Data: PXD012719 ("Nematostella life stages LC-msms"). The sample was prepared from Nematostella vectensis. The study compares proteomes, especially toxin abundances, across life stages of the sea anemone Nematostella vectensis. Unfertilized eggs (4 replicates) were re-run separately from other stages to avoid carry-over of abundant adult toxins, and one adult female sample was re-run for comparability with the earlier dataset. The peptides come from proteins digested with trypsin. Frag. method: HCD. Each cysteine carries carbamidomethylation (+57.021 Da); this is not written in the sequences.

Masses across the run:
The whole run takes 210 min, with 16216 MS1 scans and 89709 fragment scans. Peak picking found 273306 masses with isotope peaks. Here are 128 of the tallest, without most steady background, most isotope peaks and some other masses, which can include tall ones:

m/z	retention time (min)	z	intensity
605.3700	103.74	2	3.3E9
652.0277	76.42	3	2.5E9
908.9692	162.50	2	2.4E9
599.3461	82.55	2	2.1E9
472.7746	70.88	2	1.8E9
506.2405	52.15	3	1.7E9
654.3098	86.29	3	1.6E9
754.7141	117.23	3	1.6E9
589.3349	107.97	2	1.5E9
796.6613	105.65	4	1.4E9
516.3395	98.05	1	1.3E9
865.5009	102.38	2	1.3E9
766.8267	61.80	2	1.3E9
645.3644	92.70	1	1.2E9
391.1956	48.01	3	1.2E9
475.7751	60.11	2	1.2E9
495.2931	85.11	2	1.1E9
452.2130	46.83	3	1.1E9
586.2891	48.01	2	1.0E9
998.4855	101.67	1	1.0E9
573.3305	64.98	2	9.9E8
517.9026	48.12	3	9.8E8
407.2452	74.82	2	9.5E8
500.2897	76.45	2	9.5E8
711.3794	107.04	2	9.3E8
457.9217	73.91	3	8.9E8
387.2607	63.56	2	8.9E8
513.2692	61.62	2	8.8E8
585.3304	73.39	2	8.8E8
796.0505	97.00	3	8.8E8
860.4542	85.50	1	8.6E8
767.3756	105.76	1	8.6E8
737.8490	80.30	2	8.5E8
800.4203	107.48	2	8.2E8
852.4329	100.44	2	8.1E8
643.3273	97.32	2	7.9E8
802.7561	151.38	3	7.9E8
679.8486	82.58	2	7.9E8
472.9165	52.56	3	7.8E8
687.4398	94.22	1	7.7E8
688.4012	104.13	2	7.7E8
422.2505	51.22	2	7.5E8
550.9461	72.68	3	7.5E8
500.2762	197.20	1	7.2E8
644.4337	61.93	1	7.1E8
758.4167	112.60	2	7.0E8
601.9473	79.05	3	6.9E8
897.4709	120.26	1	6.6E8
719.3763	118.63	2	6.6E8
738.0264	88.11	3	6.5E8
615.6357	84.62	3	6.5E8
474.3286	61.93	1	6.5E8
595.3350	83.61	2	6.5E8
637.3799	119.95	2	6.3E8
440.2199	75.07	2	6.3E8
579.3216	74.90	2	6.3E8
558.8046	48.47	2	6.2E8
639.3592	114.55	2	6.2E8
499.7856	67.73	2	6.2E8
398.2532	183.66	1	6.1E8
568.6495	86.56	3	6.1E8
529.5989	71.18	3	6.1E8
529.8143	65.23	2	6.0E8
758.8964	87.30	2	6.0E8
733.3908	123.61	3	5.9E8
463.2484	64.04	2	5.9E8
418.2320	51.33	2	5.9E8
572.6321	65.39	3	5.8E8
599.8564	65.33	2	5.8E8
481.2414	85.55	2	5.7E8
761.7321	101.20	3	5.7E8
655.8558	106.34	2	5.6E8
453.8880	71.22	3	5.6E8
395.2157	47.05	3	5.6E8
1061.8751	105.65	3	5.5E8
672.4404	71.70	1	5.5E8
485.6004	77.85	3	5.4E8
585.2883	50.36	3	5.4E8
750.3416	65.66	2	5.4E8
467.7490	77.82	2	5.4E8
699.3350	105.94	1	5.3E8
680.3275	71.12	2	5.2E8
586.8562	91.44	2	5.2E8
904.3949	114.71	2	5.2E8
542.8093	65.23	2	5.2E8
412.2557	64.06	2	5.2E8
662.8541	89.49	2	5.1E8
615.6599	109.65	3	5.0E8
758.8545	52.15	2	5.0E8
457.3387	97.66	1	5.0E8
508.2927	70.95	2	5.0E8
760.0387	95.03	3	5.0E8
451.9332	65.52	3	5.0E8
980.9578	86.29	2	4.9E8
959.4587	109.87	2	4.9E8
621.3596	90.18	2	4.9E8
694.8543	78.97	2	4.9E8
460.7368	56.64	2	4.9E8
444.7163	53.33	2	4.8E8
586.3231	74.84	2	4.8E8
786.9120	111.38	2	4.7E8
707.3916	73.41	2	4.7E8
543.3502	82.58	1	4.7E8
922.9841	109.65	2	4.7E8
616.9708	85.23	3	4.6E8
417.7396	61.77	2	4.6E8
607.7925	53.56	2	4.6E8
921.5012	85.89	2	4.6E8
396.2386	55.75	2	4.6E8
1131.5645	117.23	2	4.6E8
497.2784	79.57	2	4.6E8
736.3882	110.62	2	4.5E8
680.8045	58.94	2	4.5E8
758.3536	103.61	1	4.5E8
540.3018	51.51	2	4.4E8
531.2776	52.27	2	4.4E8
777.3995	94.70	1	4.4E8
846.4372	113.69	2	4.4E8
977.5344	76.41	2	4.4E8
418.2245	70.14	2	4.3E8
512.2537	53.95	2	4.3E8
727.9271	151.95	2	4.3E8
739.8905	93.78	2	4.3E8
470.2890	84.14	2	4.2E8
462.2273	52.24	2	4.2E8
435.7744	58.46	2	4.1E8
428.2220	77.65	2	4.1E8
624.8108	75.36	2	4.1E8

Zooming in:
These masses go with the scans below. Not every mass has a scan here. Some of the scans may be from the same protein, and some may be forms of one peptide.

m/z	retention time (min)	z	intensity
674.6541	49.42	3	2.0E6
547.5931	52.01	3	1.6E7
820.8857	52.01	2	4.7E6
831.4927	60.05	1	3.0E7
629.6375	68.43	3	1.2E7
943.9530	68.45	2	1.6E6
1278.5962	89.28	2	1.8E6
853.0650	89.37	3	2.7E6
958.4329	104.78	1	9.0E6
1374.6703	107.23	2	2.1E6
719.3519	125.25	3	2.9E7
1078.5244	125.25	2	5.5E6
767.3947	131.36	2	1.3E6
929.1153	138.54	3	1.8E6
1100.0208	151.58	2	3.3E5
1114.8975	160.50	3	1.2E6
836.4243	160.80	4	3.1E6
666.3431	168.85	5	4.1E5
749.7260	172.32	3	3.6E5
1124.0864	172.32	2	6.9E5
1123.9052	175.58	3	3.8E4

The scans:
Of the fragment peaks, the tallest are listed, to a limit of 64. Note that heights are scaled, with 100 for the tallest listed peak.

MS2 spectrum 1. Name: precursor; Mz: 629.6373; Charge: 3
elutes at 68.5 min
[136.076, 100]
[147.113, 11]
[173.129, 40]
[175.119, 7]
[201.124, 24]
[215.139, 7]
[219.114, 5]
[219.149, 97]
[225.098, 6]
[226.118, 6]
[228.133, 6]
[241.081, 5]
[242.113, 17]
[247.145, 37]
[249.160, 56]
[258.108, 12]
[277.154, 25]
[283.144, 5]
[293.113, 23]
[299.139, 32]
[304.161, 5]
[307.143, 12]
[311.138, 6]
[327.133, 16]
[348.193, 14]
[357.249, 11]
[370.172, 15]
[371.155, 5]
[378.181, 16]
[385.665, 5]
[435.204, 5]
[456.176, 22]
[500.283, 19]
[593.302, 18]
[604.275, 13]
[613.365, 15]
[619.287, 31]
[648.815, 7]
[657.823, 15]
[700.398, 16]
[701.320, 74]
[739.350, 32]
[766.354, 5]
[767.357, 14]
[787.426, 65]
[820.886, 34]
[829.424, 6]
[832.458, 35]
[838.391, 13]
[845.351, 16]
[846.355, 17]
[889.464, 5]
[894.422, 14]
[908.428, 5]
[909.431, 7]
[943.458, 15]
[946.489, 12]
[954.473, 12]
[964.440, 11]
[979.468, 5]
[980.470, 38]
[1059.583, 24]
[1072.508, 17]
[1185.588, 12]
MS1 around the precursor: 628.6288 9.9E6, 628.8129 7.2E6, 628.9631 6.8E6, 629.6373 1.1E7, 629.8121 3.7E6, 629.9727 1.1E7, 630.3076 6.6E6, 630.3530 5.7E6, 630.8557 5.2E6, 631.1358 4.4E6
Proposed peptide: VFYYEIENKPPEACK
Reliability: 99%
From: 14-3-3 domain-containing protein (NEMVEDRAFT_v1g165473, A7S252)
Peak identities:
136.08: immonium Y
147.11: y1
219.15: a2
247.15: b2
283.14: int(FY-CO)
293.11: int(YE)
299.14: int(YY-CO)
307.14: y2
311.14: int(FY)
327.13: int(YY)
378.18: y3
456.18: int(YYE)
593.30: y10^2+
604.28: y5
648.82: y11-H2O^2+
657.82: y11^2+
701.32: y6
739.35: y12^2+
820.89: y13^2+
829.42: y7
894.42: y14^2+
943.46: y8
1072.51: y9
1185.59: y10

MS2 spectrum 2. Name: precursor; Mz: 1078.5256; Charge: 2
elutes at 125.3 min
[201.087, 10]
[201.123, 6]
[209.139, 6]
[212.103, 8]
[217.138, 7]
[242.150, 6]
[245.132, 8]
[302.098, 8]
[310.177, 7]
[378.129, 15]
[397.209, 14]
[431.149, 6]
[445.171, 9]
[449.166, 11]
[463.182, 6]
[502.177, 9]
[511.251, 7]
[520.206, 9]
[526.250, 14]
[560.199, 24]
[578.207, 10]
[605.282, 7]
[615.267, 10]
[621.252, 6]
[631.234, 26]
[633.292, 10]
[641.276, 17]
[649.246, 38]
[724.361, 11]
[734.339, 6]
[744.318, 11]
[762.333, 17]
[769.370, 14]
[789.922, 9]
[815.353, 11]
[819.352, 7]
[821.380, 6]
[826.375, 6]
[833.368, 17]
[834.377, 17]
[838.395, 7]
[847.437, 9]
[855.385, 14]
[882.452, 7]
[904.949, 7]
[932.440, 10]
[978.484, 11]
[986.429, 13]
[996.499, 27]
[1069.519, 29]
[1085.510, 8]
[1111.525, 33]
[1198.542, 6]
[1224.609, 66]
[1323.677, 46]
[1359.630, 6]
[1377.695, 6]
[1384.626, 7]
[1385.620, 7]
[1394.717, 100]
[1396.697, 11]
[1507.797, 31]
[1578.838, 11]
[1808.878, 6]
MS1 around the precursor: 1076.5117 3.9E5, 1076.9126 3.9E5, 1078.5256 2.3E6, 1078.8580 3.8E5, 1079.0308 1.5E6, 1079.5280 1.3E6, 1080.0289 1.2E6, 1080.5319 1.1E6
Proposed peptide: EAFDDAIAVLDNLKDESYK
Reliability: 99%
From: 14-3-3 domain-containing protein (NEMVEDRAFT_v1g165473, A7S252)
Peak identities:
201.09: b2
302.10: int(DDA)
310.18: y2
378.13: int(FDD)
397.21: y3
445.17: b4-H2O
449.17: int(AFDD)
463.18: b4
526.25: y4
560.20: b5-H2O
578.21: b5
621.25: a6
631.23: b6-H2O
641.28: y5
649.25: b6
734.34: a7
744.32: b7-H2O
762.33: b7
769.37: y6
789.92: y14^2+
815.35: b8-H2O
833.37: b8
834.38: b8 13C
847.44: y15^2+
882.45: y7
904.95: y16^2+
932.44: b9
978.48: y17^2+
996.50: y8
1069.52: p-H2O^2+
1111.53: y9
1224.61: y10
1323.68: y11
1377.70: y12-NH3
1394.72: y12
1507.80: y13
1578.84: y14
1808.88: y16

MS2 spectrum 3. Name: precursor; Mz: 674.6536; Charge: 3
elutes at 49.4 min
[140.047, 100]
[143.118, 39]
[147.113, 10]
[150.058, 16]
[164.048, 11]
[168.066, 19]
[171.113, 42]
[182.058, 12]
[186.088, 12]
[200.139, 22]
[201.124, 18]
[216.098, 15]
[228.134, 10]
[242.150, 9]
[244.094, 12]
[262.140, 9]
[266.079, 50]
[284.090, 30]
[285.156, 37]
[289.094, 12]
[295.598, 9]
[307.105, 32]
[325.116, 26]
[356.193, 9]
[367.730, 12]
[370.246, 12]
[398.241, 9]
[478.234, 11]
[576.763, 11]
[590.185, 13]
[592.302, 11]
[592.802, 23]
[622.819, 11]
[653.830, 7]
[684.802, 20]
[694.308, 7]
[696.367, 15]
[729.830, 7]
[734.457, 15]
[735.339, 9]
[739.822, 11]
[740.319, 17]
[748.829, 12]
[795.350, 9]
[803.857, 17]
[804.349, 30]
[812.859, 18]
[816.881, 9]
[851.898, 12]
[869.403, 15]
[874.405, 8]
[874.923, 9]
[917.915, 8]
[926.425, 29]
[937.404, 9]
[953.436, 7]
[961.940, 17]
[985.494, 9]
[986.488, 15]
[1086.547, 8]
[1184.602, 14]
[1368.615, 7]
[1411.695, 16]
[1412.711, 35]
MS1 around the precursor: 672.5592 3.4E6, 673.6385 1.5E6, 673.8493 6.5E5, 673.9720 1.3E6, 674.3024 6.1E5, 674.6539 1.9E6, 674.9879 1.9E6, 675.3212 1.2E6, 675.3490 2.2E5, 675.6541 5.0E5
Proposed peptide: no confident match

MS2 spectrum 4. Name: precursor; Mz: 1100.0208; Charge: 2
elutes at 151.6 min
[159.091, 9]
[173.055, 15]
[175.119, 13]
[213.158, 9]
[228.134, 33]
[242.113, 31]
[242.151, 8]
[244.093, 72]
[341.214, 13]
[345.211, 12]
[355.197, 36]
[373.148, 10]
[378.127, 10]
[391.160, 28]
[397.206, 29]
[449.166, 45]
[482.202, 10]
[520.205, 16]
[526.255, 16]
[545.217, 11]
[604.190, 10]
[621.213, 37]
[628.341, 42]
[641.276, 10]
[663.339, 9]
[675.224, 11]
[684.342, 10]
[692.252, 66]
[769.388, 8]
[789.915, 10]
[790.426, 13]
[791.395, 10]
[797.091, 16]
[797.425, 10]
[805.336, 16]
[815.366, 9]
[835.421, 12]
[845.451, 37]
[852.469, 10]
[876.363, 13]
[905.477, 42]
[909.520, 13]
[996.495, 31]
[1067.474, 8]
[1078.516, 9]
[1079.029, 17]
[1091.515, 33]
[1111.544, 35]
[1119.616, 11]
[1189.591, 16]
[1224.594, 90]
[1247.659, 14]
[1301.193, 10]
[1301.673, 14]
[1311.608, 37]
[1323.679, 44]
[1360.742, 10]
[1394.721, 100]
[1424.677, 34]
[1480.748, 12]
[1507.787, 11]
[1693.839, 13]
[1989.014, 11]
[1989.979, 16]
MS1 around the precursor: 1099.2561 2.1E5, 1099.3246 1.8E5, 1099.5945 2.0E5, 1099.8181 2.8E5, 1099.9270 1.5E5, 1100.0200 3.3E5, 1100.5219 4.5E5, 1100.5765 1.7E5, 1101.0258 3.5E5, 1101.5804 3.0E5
Against scan 2, the neutral mass is about 42.99 Da heavier. The peaks in common include that scan's y6, y8, y9, y10, y11, y12, y13 and y14^2+. Moved by the same mass: scan 2's b6 to 692.25, b7 to 805.34, b8 to 876.36.
Proposed peptide: [+43.0058]-EAFDDAIAVLDNLKDESYK
Reliability: 90%
From: 14-3-3 domain-containing protein (NEMVEDRAFT_v1g165473, A7S252)
Peak identities:
173.06: b1
213.16: int(VL)
228.13: int(NL)
244.09: b2
373.15: b3-H2O
378.13: int(FDD)
391.16: b3
397.21: y3
449.17: int(AFDD)
526.26: y4
621.21: b5
641.28: y5
692.25: b6
769.39: y6
789.92: y14^2+
805.34: b7
876.36: b8
996.50: y8
1091.52: p-NH3^2+
1111.54: y9
1224.59: y10
1323.68: y11
1394.72: y12
1507.79: y13
1693.84: y15

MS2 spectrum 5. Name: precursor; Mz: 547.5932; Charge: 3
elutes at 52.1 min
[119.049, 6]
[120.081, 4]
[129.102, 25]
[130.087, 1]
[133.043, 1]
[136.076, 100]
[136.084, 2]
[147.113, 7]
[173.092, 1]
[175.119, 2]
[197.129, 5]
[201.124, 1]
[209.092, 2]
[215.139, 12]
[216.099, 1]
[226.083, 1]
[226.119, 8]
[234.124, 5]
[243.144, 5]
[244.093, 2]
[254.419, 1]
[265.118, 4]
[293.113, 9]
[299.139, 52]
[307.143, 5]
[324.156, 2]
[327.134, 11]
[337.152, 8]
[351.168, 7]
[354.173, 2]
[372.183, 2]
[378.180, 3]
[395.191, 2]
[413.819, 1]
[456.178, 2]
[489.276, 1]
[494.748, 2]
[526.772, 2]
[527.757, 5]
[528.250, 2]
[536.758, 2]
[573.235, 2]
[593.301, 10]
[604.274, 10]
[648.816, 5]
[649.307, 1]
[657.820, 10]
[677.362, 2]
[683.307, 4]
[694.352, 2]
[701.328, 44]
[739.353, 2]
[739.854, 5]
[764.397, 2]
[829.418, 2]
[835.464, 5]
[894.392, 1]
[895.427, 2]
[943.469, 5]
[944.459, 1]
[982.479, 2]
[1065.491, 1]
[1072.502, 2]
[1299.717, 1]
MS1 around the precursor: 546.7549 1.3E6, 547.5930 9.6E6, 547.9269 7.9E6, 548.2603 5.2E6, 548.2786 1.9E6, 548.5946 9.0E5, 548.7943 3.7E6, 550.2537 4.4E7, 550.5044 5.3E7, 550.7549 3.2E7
Compared with scan 1, the neutral mass is about 246.13 Da lighter. Shared peaks include that scan's y5, y6, y7, y8, y9, y10^2+, y11^2+ and y12^2+.
Proposed peptide: YYEIENKPPEACK
Reliability: 99%
From: 14-3-3 domain-containing protein (NEMVEDRAFT_v1g165473, A7S252)
Peak identities:
129.10: y1-H2O
130.09: y1-NH3
133.04: immonium C(cam)
136.08: immonium Y
147.11: y1
216.10: int(EN-CO)
226.08: int(EN-H2O)
243.14: int(NK)
244.09: int(EN)
265.12: int(YE-CO)
293.11: int(YE)
299.14: a2
307.14: y2
324.16: int(PPE)
327.13: b2
351.17: y6^2+
378.18: y3
395.19: int(PPEA)
456.18: b3
527.76: y9-H2O^2+
536.76: y9^2+
593.30: y10^2+
604.27: y5
648.82: y11-H2O^2+
649.31: y11-NH3^2+
657.82: y11^2+
701.33: y6
739.35: y12^2+
829.42: y7
943.47: y8
1072.50: y9

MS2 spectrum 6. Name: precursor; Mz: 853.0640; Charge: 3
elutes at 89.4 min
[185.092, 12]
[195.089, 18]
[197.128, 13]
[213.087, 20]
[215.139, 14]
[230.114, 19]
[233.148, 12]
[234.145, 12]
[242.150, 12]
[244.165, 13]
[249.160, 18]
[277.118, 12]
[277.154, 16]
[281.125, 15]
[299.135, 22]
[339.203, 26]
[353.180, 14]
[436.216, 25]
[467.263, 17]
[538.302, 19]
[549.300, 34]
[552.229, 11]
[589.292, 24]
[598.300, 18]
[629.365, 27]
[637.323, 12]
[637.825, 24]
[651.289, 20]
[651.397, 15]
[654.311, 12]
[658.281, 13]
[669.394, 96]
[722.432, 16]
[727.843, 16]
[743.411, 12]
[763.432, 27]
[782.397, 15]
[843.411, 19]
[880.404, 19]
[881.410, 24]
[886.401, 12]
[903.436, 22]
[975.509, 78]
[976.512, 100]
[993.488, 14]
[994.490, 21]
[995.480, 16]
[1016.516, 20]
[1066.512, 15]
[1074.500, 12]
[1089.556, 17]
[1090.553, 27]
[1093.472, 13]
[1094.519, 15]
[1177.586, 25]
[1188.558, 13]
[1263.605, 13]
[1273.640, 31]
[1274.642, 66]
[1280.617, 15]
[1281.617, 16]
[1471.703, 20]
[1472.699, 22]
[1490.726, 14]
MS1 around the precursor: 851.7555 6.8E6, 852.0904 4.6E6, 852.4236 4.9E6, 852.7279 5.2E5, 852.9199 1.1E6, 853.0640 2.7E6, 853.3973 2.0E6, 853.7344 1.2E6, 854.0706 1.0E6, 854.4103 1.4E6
Proposed peptide: FTN[+0.9840]SGQTCVAPDYVLCNPGIQSK
Reliability: 40%
Not ruled out: FTNSGQTCVAPDYVLCNPGIQSK picked at isotope +1 [40%]; FTNSGQ[+0.9840]TCVAPDYVLCNPGIQSK [10%]
From: Aldehyde dehydrogenase domain-containing protein (NEMVEDRAFT_v1g170078, A7SFM8)
Peak identities for the leading candidate:
234.15: y2
549.30: y10-H2O^2+
629.37: y6
743.41: y7
886.40: y8-NH3
903.44: y8
1016.52: y9
1472.70: y13-H2O
1490.73: y13

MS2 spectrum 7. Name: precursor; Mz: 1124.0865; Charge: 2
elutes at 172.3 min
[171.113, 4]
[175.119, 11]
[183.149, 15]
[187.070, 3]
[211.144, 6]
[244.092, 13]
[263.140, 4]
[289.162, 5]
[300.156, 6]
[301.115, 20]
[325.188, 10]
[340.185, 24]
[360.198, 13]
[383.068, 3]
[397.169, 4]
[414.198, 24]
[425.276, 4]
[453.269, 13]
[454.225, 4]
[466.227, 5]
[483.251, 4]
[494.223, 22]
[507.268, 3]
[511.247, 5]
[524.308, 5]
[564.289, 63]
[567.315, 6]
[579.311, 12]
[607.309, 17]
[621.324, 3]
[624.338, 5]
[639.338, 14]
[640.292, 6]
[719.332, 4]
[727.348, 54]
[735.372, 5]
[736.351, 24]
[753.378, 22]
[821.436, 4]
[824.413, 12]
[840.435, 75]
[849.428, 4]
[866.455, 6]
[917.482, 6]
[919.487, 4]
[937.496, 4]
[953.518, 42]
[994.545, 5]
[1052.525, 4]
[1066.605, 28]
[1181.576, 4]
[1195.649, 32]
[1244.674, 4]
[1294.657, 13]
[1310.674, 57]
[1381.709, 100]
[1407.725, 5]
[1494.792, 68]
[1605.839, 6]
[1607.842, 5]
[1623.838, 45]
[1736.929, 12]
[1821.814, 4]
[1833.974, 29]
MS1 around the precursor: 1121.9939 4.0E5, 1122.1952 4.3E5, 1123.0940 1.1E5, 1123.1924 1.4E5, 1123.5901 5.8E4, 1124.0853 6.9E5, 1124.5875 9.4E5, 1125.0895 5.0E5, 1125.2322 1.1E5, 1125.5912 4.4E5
Proposed peptide: IGENPLELADELILYGFANR
Reliability: 99%
From: Nuclear receptor-binding protein homolog (NEMVEDRAFT_v1g237308, A7SJJ9)
Peak identities:
171.11: b2
175.12: y1
183.15: int(PL-CO)
187.07: int(GE)
211.14: int(PL)
244.09: int(EN)
289.16: y2
300.16: b3
301.12: int(GEN)
325.19: int(NPL)
340.19: int(PLE)
360.20: y3
397.17: b4-NH3
414.20: b4
453.27: int(PLEL)
494.22: b5-NH3
507.27: y4
511.25: b5
524.31: int(PLELA)
564.29: y5
607.31: b6-NH3
624.34: b6
639.34: int(PLELAD)
727.35: y6
735.37: b7-H2O
736.35: b7-NH3
753.38: b7
840.44: y7
849.43: b8-NH3
866.46: b8
917.48: y16^2+
919.49: b9-H2O
937.50: b9
953.52: y8
1052.53: b10
1066.61: y9
1181.58: b11
1195.65: y10
1294.66: b12
1310.67: y11
1381.71: y12
1407.73: b13
1494.79: y13
1605.84: y14-H2O
1623.84: y14
1736.93: y15
1833.97: y16

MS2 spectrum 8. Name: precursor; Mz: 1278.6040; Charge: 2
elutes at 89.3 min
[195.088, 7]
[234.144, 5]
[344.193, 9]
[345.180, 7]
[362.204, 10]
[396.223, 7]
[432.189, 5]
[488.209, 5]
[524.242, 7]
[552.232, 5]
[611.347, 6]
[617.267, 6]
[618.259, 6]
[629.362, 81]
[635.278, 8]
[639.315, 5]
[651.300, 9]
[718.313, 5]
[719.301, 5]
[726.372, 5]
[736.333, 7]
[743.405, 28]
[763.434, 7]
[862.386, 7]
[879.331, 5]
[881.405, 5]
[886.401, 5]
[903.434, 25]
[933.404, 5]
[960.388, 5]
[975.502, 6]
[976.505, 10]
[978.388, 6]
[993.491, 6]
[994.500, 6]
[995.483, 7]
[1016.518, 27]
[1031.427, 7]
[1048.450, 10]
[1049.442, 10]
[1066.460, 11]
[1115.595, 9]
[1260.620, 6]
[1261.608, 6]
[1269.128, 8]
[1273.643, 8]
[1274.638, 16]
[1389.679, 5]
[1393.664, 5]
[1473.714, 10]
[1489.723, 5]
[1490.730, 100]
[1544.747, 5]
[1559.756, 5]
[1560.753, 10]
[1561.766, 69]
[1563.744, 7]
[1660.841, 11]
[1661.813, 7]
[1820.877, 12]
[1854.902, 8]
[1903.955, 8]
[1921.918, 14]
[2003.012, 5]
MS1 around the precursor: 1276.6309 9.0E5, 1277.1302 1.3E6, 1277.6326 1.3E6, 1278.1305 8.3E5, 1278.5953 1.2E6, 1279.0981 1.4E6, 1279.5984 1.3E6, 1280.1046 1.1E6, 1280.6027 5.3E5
Proposed peptide: FTNSGQTCVAPDYVLCNPGIQSK
Reliability: 90%
From: Aldehyde dehydrogenase domain-containing protein (NEMVEDRAFT_v1g170078, A7SFM8)
Peak identities:
234.14: y2
344.19: y3-H2O
345.18: y3-NH3
362.20: y3
396.22: int(PGIQ)
432.19: b4-H2O
611.35: y6-H2O
617.27: b6-H2O
618.26: b6-NH3
629.36: y6
635.28: b6
718.31: b7-H2O
719.30: b7-NH3
726.37: y7-NH3
736.33: b7
743.41: y7
879.33: b8-NH3
886.40: y8-NH3
903.43: y8
978.39: b9-NH3
1016.52: y9
1048.45: b10-H2O
1049.44: b10-NH3
1066.46: b10
1115.60: y10
1393.66: y12
1473.71: y13-NH3
1490.73: y13
1544.75: y14-NH3
1561.77: y14
1660.84: y15
1820.88: y16
1921.92: y17

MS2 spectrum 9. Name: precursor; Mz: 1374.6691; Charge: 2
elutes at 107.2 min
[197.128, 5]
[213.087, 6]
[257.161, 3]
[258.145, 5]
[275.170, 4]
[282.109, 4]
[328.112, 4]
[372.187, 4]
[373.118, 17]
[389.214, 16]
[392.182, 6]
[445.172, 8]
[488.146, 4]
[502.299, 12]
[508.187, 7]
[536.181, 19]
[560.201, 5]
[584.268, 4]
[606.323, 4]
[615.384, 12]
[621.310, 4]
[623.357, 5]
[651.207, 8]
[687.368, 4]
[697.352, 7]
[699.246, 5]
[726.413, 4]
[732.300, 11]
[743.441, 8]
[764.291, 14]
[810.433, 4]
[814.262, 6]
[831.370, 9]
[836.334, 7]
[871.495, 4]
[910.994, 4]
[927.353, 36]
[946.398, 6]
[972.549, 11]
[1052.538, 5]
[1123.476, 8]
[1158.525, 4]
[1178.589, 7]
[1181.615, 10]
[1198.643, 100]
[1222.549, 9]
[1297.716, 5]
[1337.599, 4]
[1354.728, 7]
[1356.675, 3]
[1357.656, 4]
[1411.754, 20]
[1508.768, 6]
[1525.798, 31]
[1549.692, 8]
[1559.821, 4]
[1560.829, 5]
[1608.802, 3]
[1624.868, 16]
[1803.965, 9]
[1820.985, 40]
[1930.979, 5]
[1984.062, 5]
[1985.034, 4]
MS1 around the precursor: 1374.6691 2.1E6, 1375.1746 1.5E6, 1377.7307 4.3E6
Proposed peptide: YLDPDCYPVVNGGVPETQQLLNQK picked at isotope +1
Reliability: 99%
From: Aldehyde dehydrogenase domain-containing protein (NEMVEDRAFT_v1g170078, A7SFM8)
Peak identities:
197.13: int(PV)
213.09: int(DP)
257.16: y2-H2O
258.15: y2-NH3
275.17: y2
328.11: int(DPD)
372.19: y3-NH3
373.12: int(PDC)
389.21: y3
392.18: b3
488.15: int(DPDC)
502.30: y4
536.18: int(PDCY)
584.27: int(PETQQ)
615.38: y5
697.35: int(PETQQL)
726.41: y6-NH3
732.30: int(PDCYPV)
743.44: y6
764.29: b6
871.50: y7
910.99: y17^2+
927.35: b7
972.55: y8
1123.48: b9
1178.59: y21^2+
1181.62: y10-NH3
1198.64: y10
1222.55: b10
1297.72: y11
1354.73: y12
1411.75: y13
1508.77: y14-NH3
1525.80: y14
1549.69: b14
1624.87: y15
1803.97: y17-NH3
1820.99: y17
1984.06: y18

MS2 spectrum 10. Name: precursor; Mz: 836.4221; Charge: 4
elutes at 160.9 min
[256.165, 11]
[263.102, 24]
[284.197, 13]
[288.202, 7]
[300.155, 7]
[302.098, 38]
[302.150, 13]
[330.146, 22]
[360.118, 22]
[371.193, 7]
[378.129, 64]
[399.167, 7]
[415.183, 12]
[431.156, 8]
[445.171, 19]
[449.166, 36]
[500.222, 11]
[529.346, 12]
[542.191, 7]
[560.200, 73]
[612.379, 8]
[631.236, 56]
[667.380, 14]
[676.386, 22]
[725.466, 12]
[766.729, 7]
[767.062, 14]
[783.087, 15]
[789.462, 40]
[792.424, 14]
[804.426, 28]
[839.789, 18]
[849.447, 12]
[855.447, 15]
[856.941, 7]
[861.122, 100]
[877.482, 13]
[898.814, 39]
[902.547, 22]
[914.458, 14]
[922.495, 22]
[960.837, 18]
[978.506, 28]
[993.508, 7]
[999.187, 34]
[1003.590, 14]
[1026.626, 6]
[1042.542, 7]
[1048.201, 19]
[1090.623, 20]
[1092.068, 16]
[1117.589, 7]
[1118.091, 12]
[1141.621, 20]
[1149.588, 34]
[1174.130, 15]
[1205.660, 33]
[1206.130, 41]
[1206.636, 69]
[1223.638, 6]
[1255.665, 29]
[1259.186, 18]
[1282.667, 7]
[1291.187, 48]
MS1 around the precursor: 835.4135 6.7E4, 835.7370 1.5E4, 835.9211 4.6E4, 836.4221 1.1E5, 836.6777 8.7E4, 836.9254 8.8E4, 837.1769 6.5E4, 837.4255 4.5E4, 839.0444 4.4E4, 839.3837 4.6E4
Proposed peptide: EAFDDAIAVLDNLKDESYKDSTLIM[+15.9949]QLLR
Reliability: 99%
From: 14-3-3 domain-containing protein (NEMVEDRAFT_v1g165473, A7S252)
Peak identities:
256.17: int(AIA)
263.10: int(FD)
284.20: int(IAV)
288.20: y2
300.16: int(DAI)
302.10: int(DDA)
330.15: b3-H2O
371.19: int(DAIA)
378.13: int(FDD)
415.18: int(DDAI)
445.17: b4-H2O
449.17: int(AFDD)
529.35: y4
560.20: b5-H2O
612.38: y5-CH4SO
631.24: b6-H2O
667.38: y11^2+
676.39: y5
725.47: y6-CH4SO
766.73: y19^3+
767.06: y19^3+ 13C
789.46: y6
792.42: y13^2+
804.43: y20^3+
856.94: y14^2+
861.12: y22^3+
898.81: y23^3+
902.55: y7
914.46: y15^2+
922.50: y24^3+
960.84: y25^3+
978.51: y16^2+
999.19: y26^3+
1003.59: y8
1026.63: y9-CH4SO
1048.20: y27^3+
1090.62: y9
1092.07: y18^2+
1117.59: y19-CH4SO^2+
1118.09: y19-CH4SO^2+ 13C
1149.59: y19^2+
1174.13: y20-CH4SO^2+
1205.66: y10
1206.13: y20^2+
1206.64: y20^2+ 13C
1255.67: y21^2+
1259.19: y22-CH4SO^2+
1282.67: y22-NH3^2+
1291.19: y22^2+

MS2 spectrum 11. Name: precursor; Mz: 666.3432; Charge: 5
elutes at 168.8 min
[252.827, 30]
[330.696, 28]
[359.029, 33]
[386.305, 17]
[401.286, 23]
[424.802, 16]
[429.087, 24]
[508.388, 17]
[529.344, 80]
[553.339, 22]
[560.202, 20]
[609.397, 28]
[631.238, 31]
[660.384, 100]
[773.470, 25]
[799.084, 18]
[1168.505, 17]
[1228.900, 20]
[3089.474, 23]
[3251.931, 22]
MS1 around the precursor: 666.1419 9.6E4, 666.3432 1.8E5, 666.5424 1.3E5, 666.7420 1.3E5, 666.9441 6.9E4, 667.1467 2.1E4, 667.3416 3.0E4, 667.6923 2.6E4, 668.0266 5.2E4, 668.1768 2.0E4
Proposed peptide: EAFDDAIAVLDNLKDESYKDSTLIMQLLR picked at isotope +1
Reliability: 60%
From: 14-3-3 domain-containing protein (NEMVEDRAFT_v1g165473, A7S252), if the peptide is right
Peak identities:
330.70: y5^2+
401.29: y3
529.34: y4
560.20: b5-H2O
631.24: b6-H2O
660.38: y5
773.47: y6
799.08: y20^3+

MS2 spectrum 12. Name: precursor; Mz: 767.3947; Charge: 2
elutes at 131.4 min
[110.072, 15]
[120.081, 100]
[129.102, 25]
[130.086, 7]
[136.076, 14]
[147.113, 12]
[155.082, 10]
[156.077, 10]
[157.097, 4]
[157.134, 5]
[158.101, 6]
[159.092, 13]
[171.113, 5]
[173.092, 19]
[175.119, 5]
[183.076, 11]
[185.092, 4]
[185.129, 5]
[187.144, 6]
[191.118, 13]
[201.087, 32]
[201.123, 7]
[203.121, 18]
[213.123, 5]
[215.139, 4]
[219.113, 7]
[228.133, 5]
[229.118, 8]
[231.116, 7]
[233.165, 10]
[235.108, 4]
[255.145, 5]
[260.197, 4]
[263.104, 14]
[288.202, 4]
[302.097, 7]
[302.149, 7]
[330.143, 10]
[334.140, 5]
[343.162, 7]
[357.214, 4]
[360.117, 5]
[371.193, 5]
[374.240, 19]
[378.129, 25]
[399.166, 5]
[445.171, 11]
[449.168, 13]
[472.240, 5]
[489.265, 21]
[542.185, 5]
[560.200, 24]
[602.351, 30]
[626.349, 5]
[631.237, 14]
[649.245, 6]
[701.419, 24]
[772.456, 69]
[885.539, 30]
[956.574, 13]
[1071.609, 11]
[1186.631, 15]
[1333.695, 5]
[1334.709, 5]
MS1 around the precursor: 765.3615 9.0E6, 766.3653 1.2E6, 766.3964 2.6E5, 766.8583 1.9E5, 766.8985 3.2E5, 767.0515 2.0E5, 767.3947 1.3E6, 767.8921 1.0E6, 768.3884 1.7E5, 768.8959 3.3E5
Against scan 2, the neutral mass is about 622.26 Da lighter. Recurring here: scan 2's b2 and b6. Shifted by that mass: scan 2's y6 to 147.11 (y1 here), y7 to 260.20 (y2 here), y8 to 374.24 (y3 here), y9 to 489.27 (y4 here), y10 to 602.35 (y5 here).
Proposed peptide: EAFDDAIAVLDNLK
Reliability: 99%
From: 14-3-3 domain-containing protein (NEMVEDRAFT_v1g165473, A7S252)
Peak identities:
120.08: immonium F
129.10: y1-H2O
130.09: y1-NH3
147.11: y1
157.13: int(AI-CO)
171.11: int(AV)
173.09: a2
183.08: b2-H2O
185.13: int(AI)
191.12: int(AF-CO)
201.09: b2
201.12: int(LD-CO)
219.11: int(AF)
228.13: int(NL)
229.12: int(LD)
235.11: int(FD-CO)
260.20: y2
263.10: int(FD)
302.10: int(DDA)
330.14: b3-H2O
334.14: int(AFD)
343.16: int(LDN)
357.21: y3-NH3
371.19: int(DAIA)
374.24: y3
378.13: int(FDD)
445.17: b4-H2O
449.17: int(AFDD)
472.24: y4-NH3
489.27: y4
560.20: b5-H2O
602.35: y5
631.24: b6-H2O
649.25: b6
701.42: y6
772.46: y7
885.54: y8
956.57: y9
1071.61: y10
1186.63: y11
1333.70: y12
1334.71: y12 13C

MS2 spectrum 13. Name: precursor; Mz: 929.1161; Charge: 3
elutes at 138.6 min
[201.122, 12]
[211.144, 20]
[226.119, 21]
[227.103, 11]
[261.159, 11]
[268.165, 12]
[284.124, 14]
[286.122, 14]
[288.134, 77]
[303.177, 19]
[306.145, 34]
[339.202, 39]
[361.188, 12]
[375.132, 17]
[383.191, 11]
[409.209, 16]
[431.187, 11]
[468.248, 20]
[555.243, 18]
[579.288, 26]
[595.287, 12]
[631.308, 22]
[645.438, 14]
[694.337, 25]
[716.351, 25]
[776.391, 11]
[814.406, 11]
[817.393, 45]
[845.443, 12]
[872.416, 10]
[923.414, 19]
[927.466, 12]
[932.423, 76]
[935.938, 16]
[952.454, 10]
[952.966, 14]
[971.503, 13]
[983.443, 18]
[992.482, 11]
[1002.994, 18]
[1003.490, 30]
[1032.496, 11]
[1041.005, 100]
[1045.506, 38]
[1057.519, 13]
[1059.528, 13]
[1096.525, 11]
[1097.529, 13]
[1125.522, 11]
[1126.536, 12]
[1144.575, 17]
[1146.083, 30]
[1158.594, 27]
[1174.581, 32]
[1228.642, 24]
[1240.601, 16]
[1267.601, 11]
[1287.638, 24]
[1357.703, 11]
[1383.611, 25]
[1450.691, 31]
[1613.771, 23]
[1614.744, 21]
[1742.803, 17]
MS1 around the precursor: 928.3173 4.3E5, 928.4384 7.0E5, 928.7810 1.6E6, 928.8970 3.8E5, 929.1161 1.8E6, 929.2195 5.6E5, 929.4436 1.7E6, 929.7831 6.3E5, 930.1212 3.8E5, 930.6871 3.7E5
Proposed peptide: ASFMGPLPLQEYYELIDTHFEQR picked at isotope +1
Reliability: 99%
From: Protein PTHB1 (NEMVEDRAFT_v1g10499, A7STA0)
Peak identities:
211.14: int(PL)
268.17: int(GPL)
286.12: int(MGP)
288.13: b3-H2O
303.18: y2
306.15: b3
339.20: int(PLQ)
409.21: y6^2+
468.25: int(PLQE)
579.29: y4
631.31: int(PLQEY)
716.35: y5
817.39: y6
932.42: y7
935.94: y14^2+
992.48: y15^2+
1032.50: y16-NH3^2+
1041.01: y16^2+
1045.51: y8
1097.53: y17^2+
1146.08: y18^2+
1158.59: y9
1174.58: y19^2+
1287.64: y10
1450.69: y11
1613.77: y12
1742.80: y13

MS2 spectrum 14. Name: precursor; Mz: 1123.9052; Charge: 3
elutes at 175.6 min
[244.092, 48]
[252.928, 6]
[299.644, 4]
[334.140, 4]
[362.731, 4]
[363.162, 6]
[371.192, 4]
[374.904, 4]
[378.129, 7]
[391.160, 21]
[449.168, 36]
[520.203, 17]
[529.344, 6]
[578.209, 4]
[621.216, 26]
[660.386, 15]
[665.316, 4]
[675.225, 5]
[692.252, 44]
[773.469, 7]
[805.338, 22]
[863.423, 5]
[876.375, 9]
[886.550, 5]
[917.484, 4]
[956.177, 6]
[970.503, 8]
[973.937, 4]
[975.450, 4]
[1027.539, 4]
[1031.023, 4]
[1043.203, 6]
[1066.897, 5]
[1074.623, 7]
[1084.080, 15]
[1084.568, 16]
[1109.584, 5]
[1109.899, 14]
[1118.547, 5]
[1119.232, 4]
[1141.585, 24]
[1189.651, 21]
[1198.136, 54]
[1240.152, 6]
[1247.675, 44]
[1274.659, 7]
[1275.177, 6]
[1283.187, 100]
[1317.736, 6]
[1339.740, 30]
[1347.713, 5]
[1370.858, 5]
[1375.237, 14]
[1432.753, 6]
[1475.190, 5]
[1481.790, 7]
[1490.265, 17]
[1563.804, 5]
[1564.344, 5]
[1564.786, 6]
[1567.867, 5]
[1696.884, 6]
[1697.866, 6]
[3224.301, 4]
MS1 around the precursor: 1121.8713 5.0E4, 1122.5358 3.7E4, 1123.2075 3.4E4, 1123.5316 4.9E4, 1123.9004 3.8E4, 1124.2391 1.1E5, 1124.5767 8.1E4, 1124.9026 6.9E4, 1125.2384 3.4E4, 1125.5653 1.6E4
Against scan 4, the neutral mass is about 1170.67 Da heavier. The peaks in common include scan 4's b2, b3, b5, b6, b7 and b8. Moved by the same mass, divided by the ion's charge: scan 4's y3 to 1567.87 (y13 here), y14^2+ to 1375.24 (y24^2+ here).
Proposed peptide: [+43.0058]-EAFDDAIAVLDNLKDESYKDSTLIMQLLR
Reliability: 90%
From: 14-3-3 domain-containing protein (NEMVEDRAFT_v1g165473, A7S252)
Peak identities:
244.09: b2
334.14: int(AFD)
363.16: a3
371.19: int(DAIA)
378.13: int(FDD)
391.16: b3
449.17: int(AFDD)
529.34: y4
621.22: b5
660.39: y5
692.25: b6
773.47: y6
805.34: b7
876.38: b8
886.55: y7
970.50: y16^2+
975.45: b9
1074.62: y9
1084.08: y18^2+
1141.59: y19^2+
1189.65: y10
1198.14: y20^2+
1247.68: y21^2+
1274.66: y22-NH3^2+
1283.19: y22^2+
1317.74: y11
1339.74: y23^2+
1375.24: y24^2+
1432.75: y25^2+
1490.27: y26^2+
1563.80: y27^2+
1567.87: y13
1696.88: y14

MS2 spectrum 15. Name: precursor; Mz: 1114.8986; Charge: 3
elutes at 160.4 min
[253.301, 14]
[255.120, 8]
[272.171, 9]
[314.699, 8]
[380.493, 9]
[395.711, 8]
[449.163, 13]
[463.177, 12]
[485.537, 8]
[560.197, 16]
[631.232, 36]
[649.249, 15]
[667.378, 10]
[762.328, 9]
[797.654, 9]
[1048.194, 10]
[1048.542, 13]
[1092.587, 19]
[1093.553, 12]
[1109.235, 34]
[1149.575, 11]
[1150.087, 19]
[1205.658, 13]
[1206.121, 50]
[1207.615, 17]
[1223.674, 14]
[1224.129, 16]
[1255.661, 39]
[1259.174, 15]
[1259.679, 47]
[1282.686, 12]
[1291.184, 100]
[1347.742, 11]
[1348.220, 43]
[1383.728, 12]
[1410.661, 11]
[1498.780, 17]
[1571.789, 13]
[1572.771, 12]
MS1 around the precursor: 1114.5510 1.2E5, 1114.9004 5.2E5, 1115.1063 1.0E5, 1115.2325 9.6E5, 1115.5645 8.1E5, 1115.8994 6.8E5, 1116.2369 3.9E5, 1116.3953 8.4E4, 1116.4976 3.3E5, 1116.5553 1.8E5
The same neutral mass as scan 10, in a different charge state. Recurring here: scan 10's y10, y11^2+, y19^2+, y20^2+, y21^2+ and y22^2+.
Proposed peptide: EAFDDAIAVLDNLKDESYKDSTLIM[+15.9949]QLLR
Reliability: 90%
From: 14-3-3 domain-containing protein (NEMVEDRAFT_v1g165473, A7S252)
Peak identities:
449.16: int(AFDD)
463.18: b4
560.20: b5-H2O
631.23: b6-H2O
649.25: b6
667.38: y11^2+
762.33: b7
1109.24: p-NH3^3+
1149.58: y19^2+
1150.09: y19^2+ 13C
1205.66: y10
1206.12: y20^2+
1255.66: y21^2+
1259.17: y22-CH4SO^2+
1282.69: y22-NH3^2+
1291.18: y22^2+
1347.74: y23^2+
1571.79: y27^2+

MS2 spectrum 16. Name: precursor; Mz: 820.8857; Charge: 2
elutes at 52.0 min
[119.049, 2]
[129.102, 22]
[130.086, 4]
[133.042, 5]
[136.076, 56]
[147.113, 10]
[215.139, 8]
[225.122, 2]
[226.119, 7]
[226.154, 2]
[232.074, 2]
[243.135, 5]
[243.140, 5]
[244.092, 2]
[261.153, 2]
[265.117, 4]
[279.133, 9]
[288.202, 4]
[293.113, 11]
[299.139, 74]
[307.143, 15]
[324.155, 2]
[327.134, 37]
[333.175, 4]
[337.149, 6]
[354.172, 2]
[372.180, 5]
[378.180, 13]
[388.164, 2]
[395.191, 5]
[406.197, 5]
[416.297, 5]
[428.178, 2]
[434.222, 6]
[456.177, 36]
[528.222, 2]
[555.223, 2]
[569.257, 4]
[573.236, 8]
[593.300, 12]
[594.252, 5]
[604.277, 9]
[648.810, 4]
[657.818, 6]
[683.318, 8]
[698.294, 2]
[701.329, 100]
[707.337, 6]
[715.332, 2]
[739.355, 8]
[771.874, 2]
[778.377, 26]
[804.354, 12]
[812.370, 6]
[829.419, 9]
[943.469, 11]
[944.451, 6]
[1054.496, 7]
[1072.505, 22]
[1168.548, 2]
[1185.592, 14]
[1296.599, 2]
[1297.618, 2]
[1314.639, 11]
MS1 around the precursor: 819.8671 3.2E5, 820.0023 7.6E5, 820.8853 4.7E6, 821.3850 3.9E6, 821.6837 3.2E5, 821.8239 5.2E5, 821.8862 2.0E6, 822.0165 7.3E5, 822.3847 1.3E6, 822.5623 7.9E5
Same neutral mass as scan 5, in a different charge state and at about the same time. Shared peaks include that scan's y5, y6, y7, y8, y9, y10^2+, y11^2+ and y12^2+.
Proposed peptide: YYEIENKPPEACK
Reliability: 99%
From: 14-3-3 domain-containing protein (NEMVEDRAFT_v1g165473, A7S252)
Peak identities:
129.10: y1-H2O
130.09: y1-NH3
133.04: immonium C(cam)
136.08: immonium Y
147.11: y1
215.14: int(EI-CO)
225.12: int(EI-H2O)
226.15: int(KP)
232.07: int(AC)
243.14: int(EI)
244.09: int(EN)
265.12: int(YE-CO)
293.11: int(YE)
299.14: a2
307.14: y2
324.16: int(PPE)
327.13: b2
378.18: y3
395.19: int(PPEA)
406.20: int(YEI)
428.18: a3
456.18: b3
555.22: int(PPEAC)
569.26: b4
593.30: y10^2+
604.28: y5
648.81: y11-H2O^2+
657.82: y11^2+
683.32: y6-H2O
698.29: b5
701.33: y6
739.36: y12^2+
812.37: p-NH3^2+
829.42: y7
943.47: y8
1054.50: y9-H2O
1072.51: y9
1168.55: y10-NH3
1185.59: y10
1297.62: y11-NH3
1314.64: y11

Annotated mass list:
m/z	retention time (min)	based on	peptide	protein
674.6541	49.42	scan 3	unassigned	-
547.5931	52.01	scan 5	YYEIENKPPEACK	14-3-3 domain-containing protein (A7S252)
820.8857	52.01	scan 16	YYEIENKPPEACK	14-3-3 domain-containing protein (A7S252)
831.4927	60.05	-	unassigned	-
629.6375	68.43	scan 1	VFYYEIENKPPEACK	14-3-3 domain-containing protein (A7S252)
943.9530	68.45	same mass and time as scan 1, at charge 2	VFYYEIENKPPEACK	14-3-3 domain-containing protein (A7S252)
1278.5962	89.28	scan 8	FTNSGQTCVAPDYVLCNPGIQSK	Aldehyde dehydrogenase domain-containing protein (A7SFM8)
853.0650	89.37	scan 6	FTN[+0.9840]SGQTCVAPDYVLCNPGIQSK (uncertain)	Aldehyde dehydrogenase domain-containing protein (A7SFM8)
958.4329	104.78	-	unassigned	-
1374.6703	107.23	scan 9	YLDPDCYPVVNGGVPETQQLLNQK picked at isotope +1	Aldehyde dehydrogenase domain-containing protein (A7SFM8)
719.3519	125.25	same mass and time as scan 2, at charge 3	EAFDDAIAVLDNLKDESYK	14-3-3 domain-containing protein (A7S252)
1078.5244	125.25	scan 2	EAFDDAIAVLDNLKDESYK	14-3-3 domain-containing protein (A7S252)
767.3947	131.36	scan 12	EAFDDAIAVLDNLK	14-3-3 domain-containing protein (A7S252)
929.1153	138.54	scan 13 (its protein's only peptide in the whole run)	ASFMGPLPLQEYYELIDTHFEQR picked at isotope +1	Protein PTHB1 (A7STA0) (rests on one peptide)
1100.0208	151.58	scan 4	[+43.0058]-EAFDDAIAVLDNLKDESYK	14-3-3 domain-containing protein (A7S252)
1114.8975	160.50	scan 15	EAFDDAIAVLDNLKDESYKDSTLIM[+15.9949]QLLR	14-3-3 domain-containing protein (A7S252)
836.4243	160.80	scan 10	EAFDDAIAVLDNLKDESYKDSTLIM[+15.9949]QLLR	14-3-3 domain-containing protein (A7S252)
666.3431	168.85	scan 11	EAFDDAIAVLDNLKDESYKDSTLIMQLLR picked at isotope +1 (uncertain)	14-3-3 domain-containing protein (A7S252), if the peptide is right
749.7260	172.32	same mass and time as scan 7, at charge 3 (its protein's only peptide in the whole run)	IGENPLELADELILYGFANR	Nuclear receptor-binding protein homolog (A7SJJ9) (rests on one peptide)
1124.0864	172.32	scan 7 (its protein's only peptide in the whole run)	IGENPLELADELILYGFANR	Nuclear receptor-binding protein homolog (A7SJJ9) (rests on one peptide)
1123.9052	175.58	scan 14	[+43.0058]-EAFDDAIAVLDNLKDESYKDSTLIMQLLR	14-3-3 domain-containing protein (A7S252)

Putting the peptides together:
- Scans 1, 2, 4, 5, 10, 12, 14, 15 and 16: 5 peptides of 14-3-3 domain-containing protein (NEMVEDRAFT_v1g165473, A7S252). These scans cover residues 184-198 and 202-230 of its 248 residues. Scan 11 may belong here too.
- Scans 6, 8 and 9: 2 peptides of Aldehyde dehydrogenase domain-containing protein (NEMVEDRAFT_v1g170078, A7SFM8). These scans cover residues 161-184 and 241-263 of its 490 residues.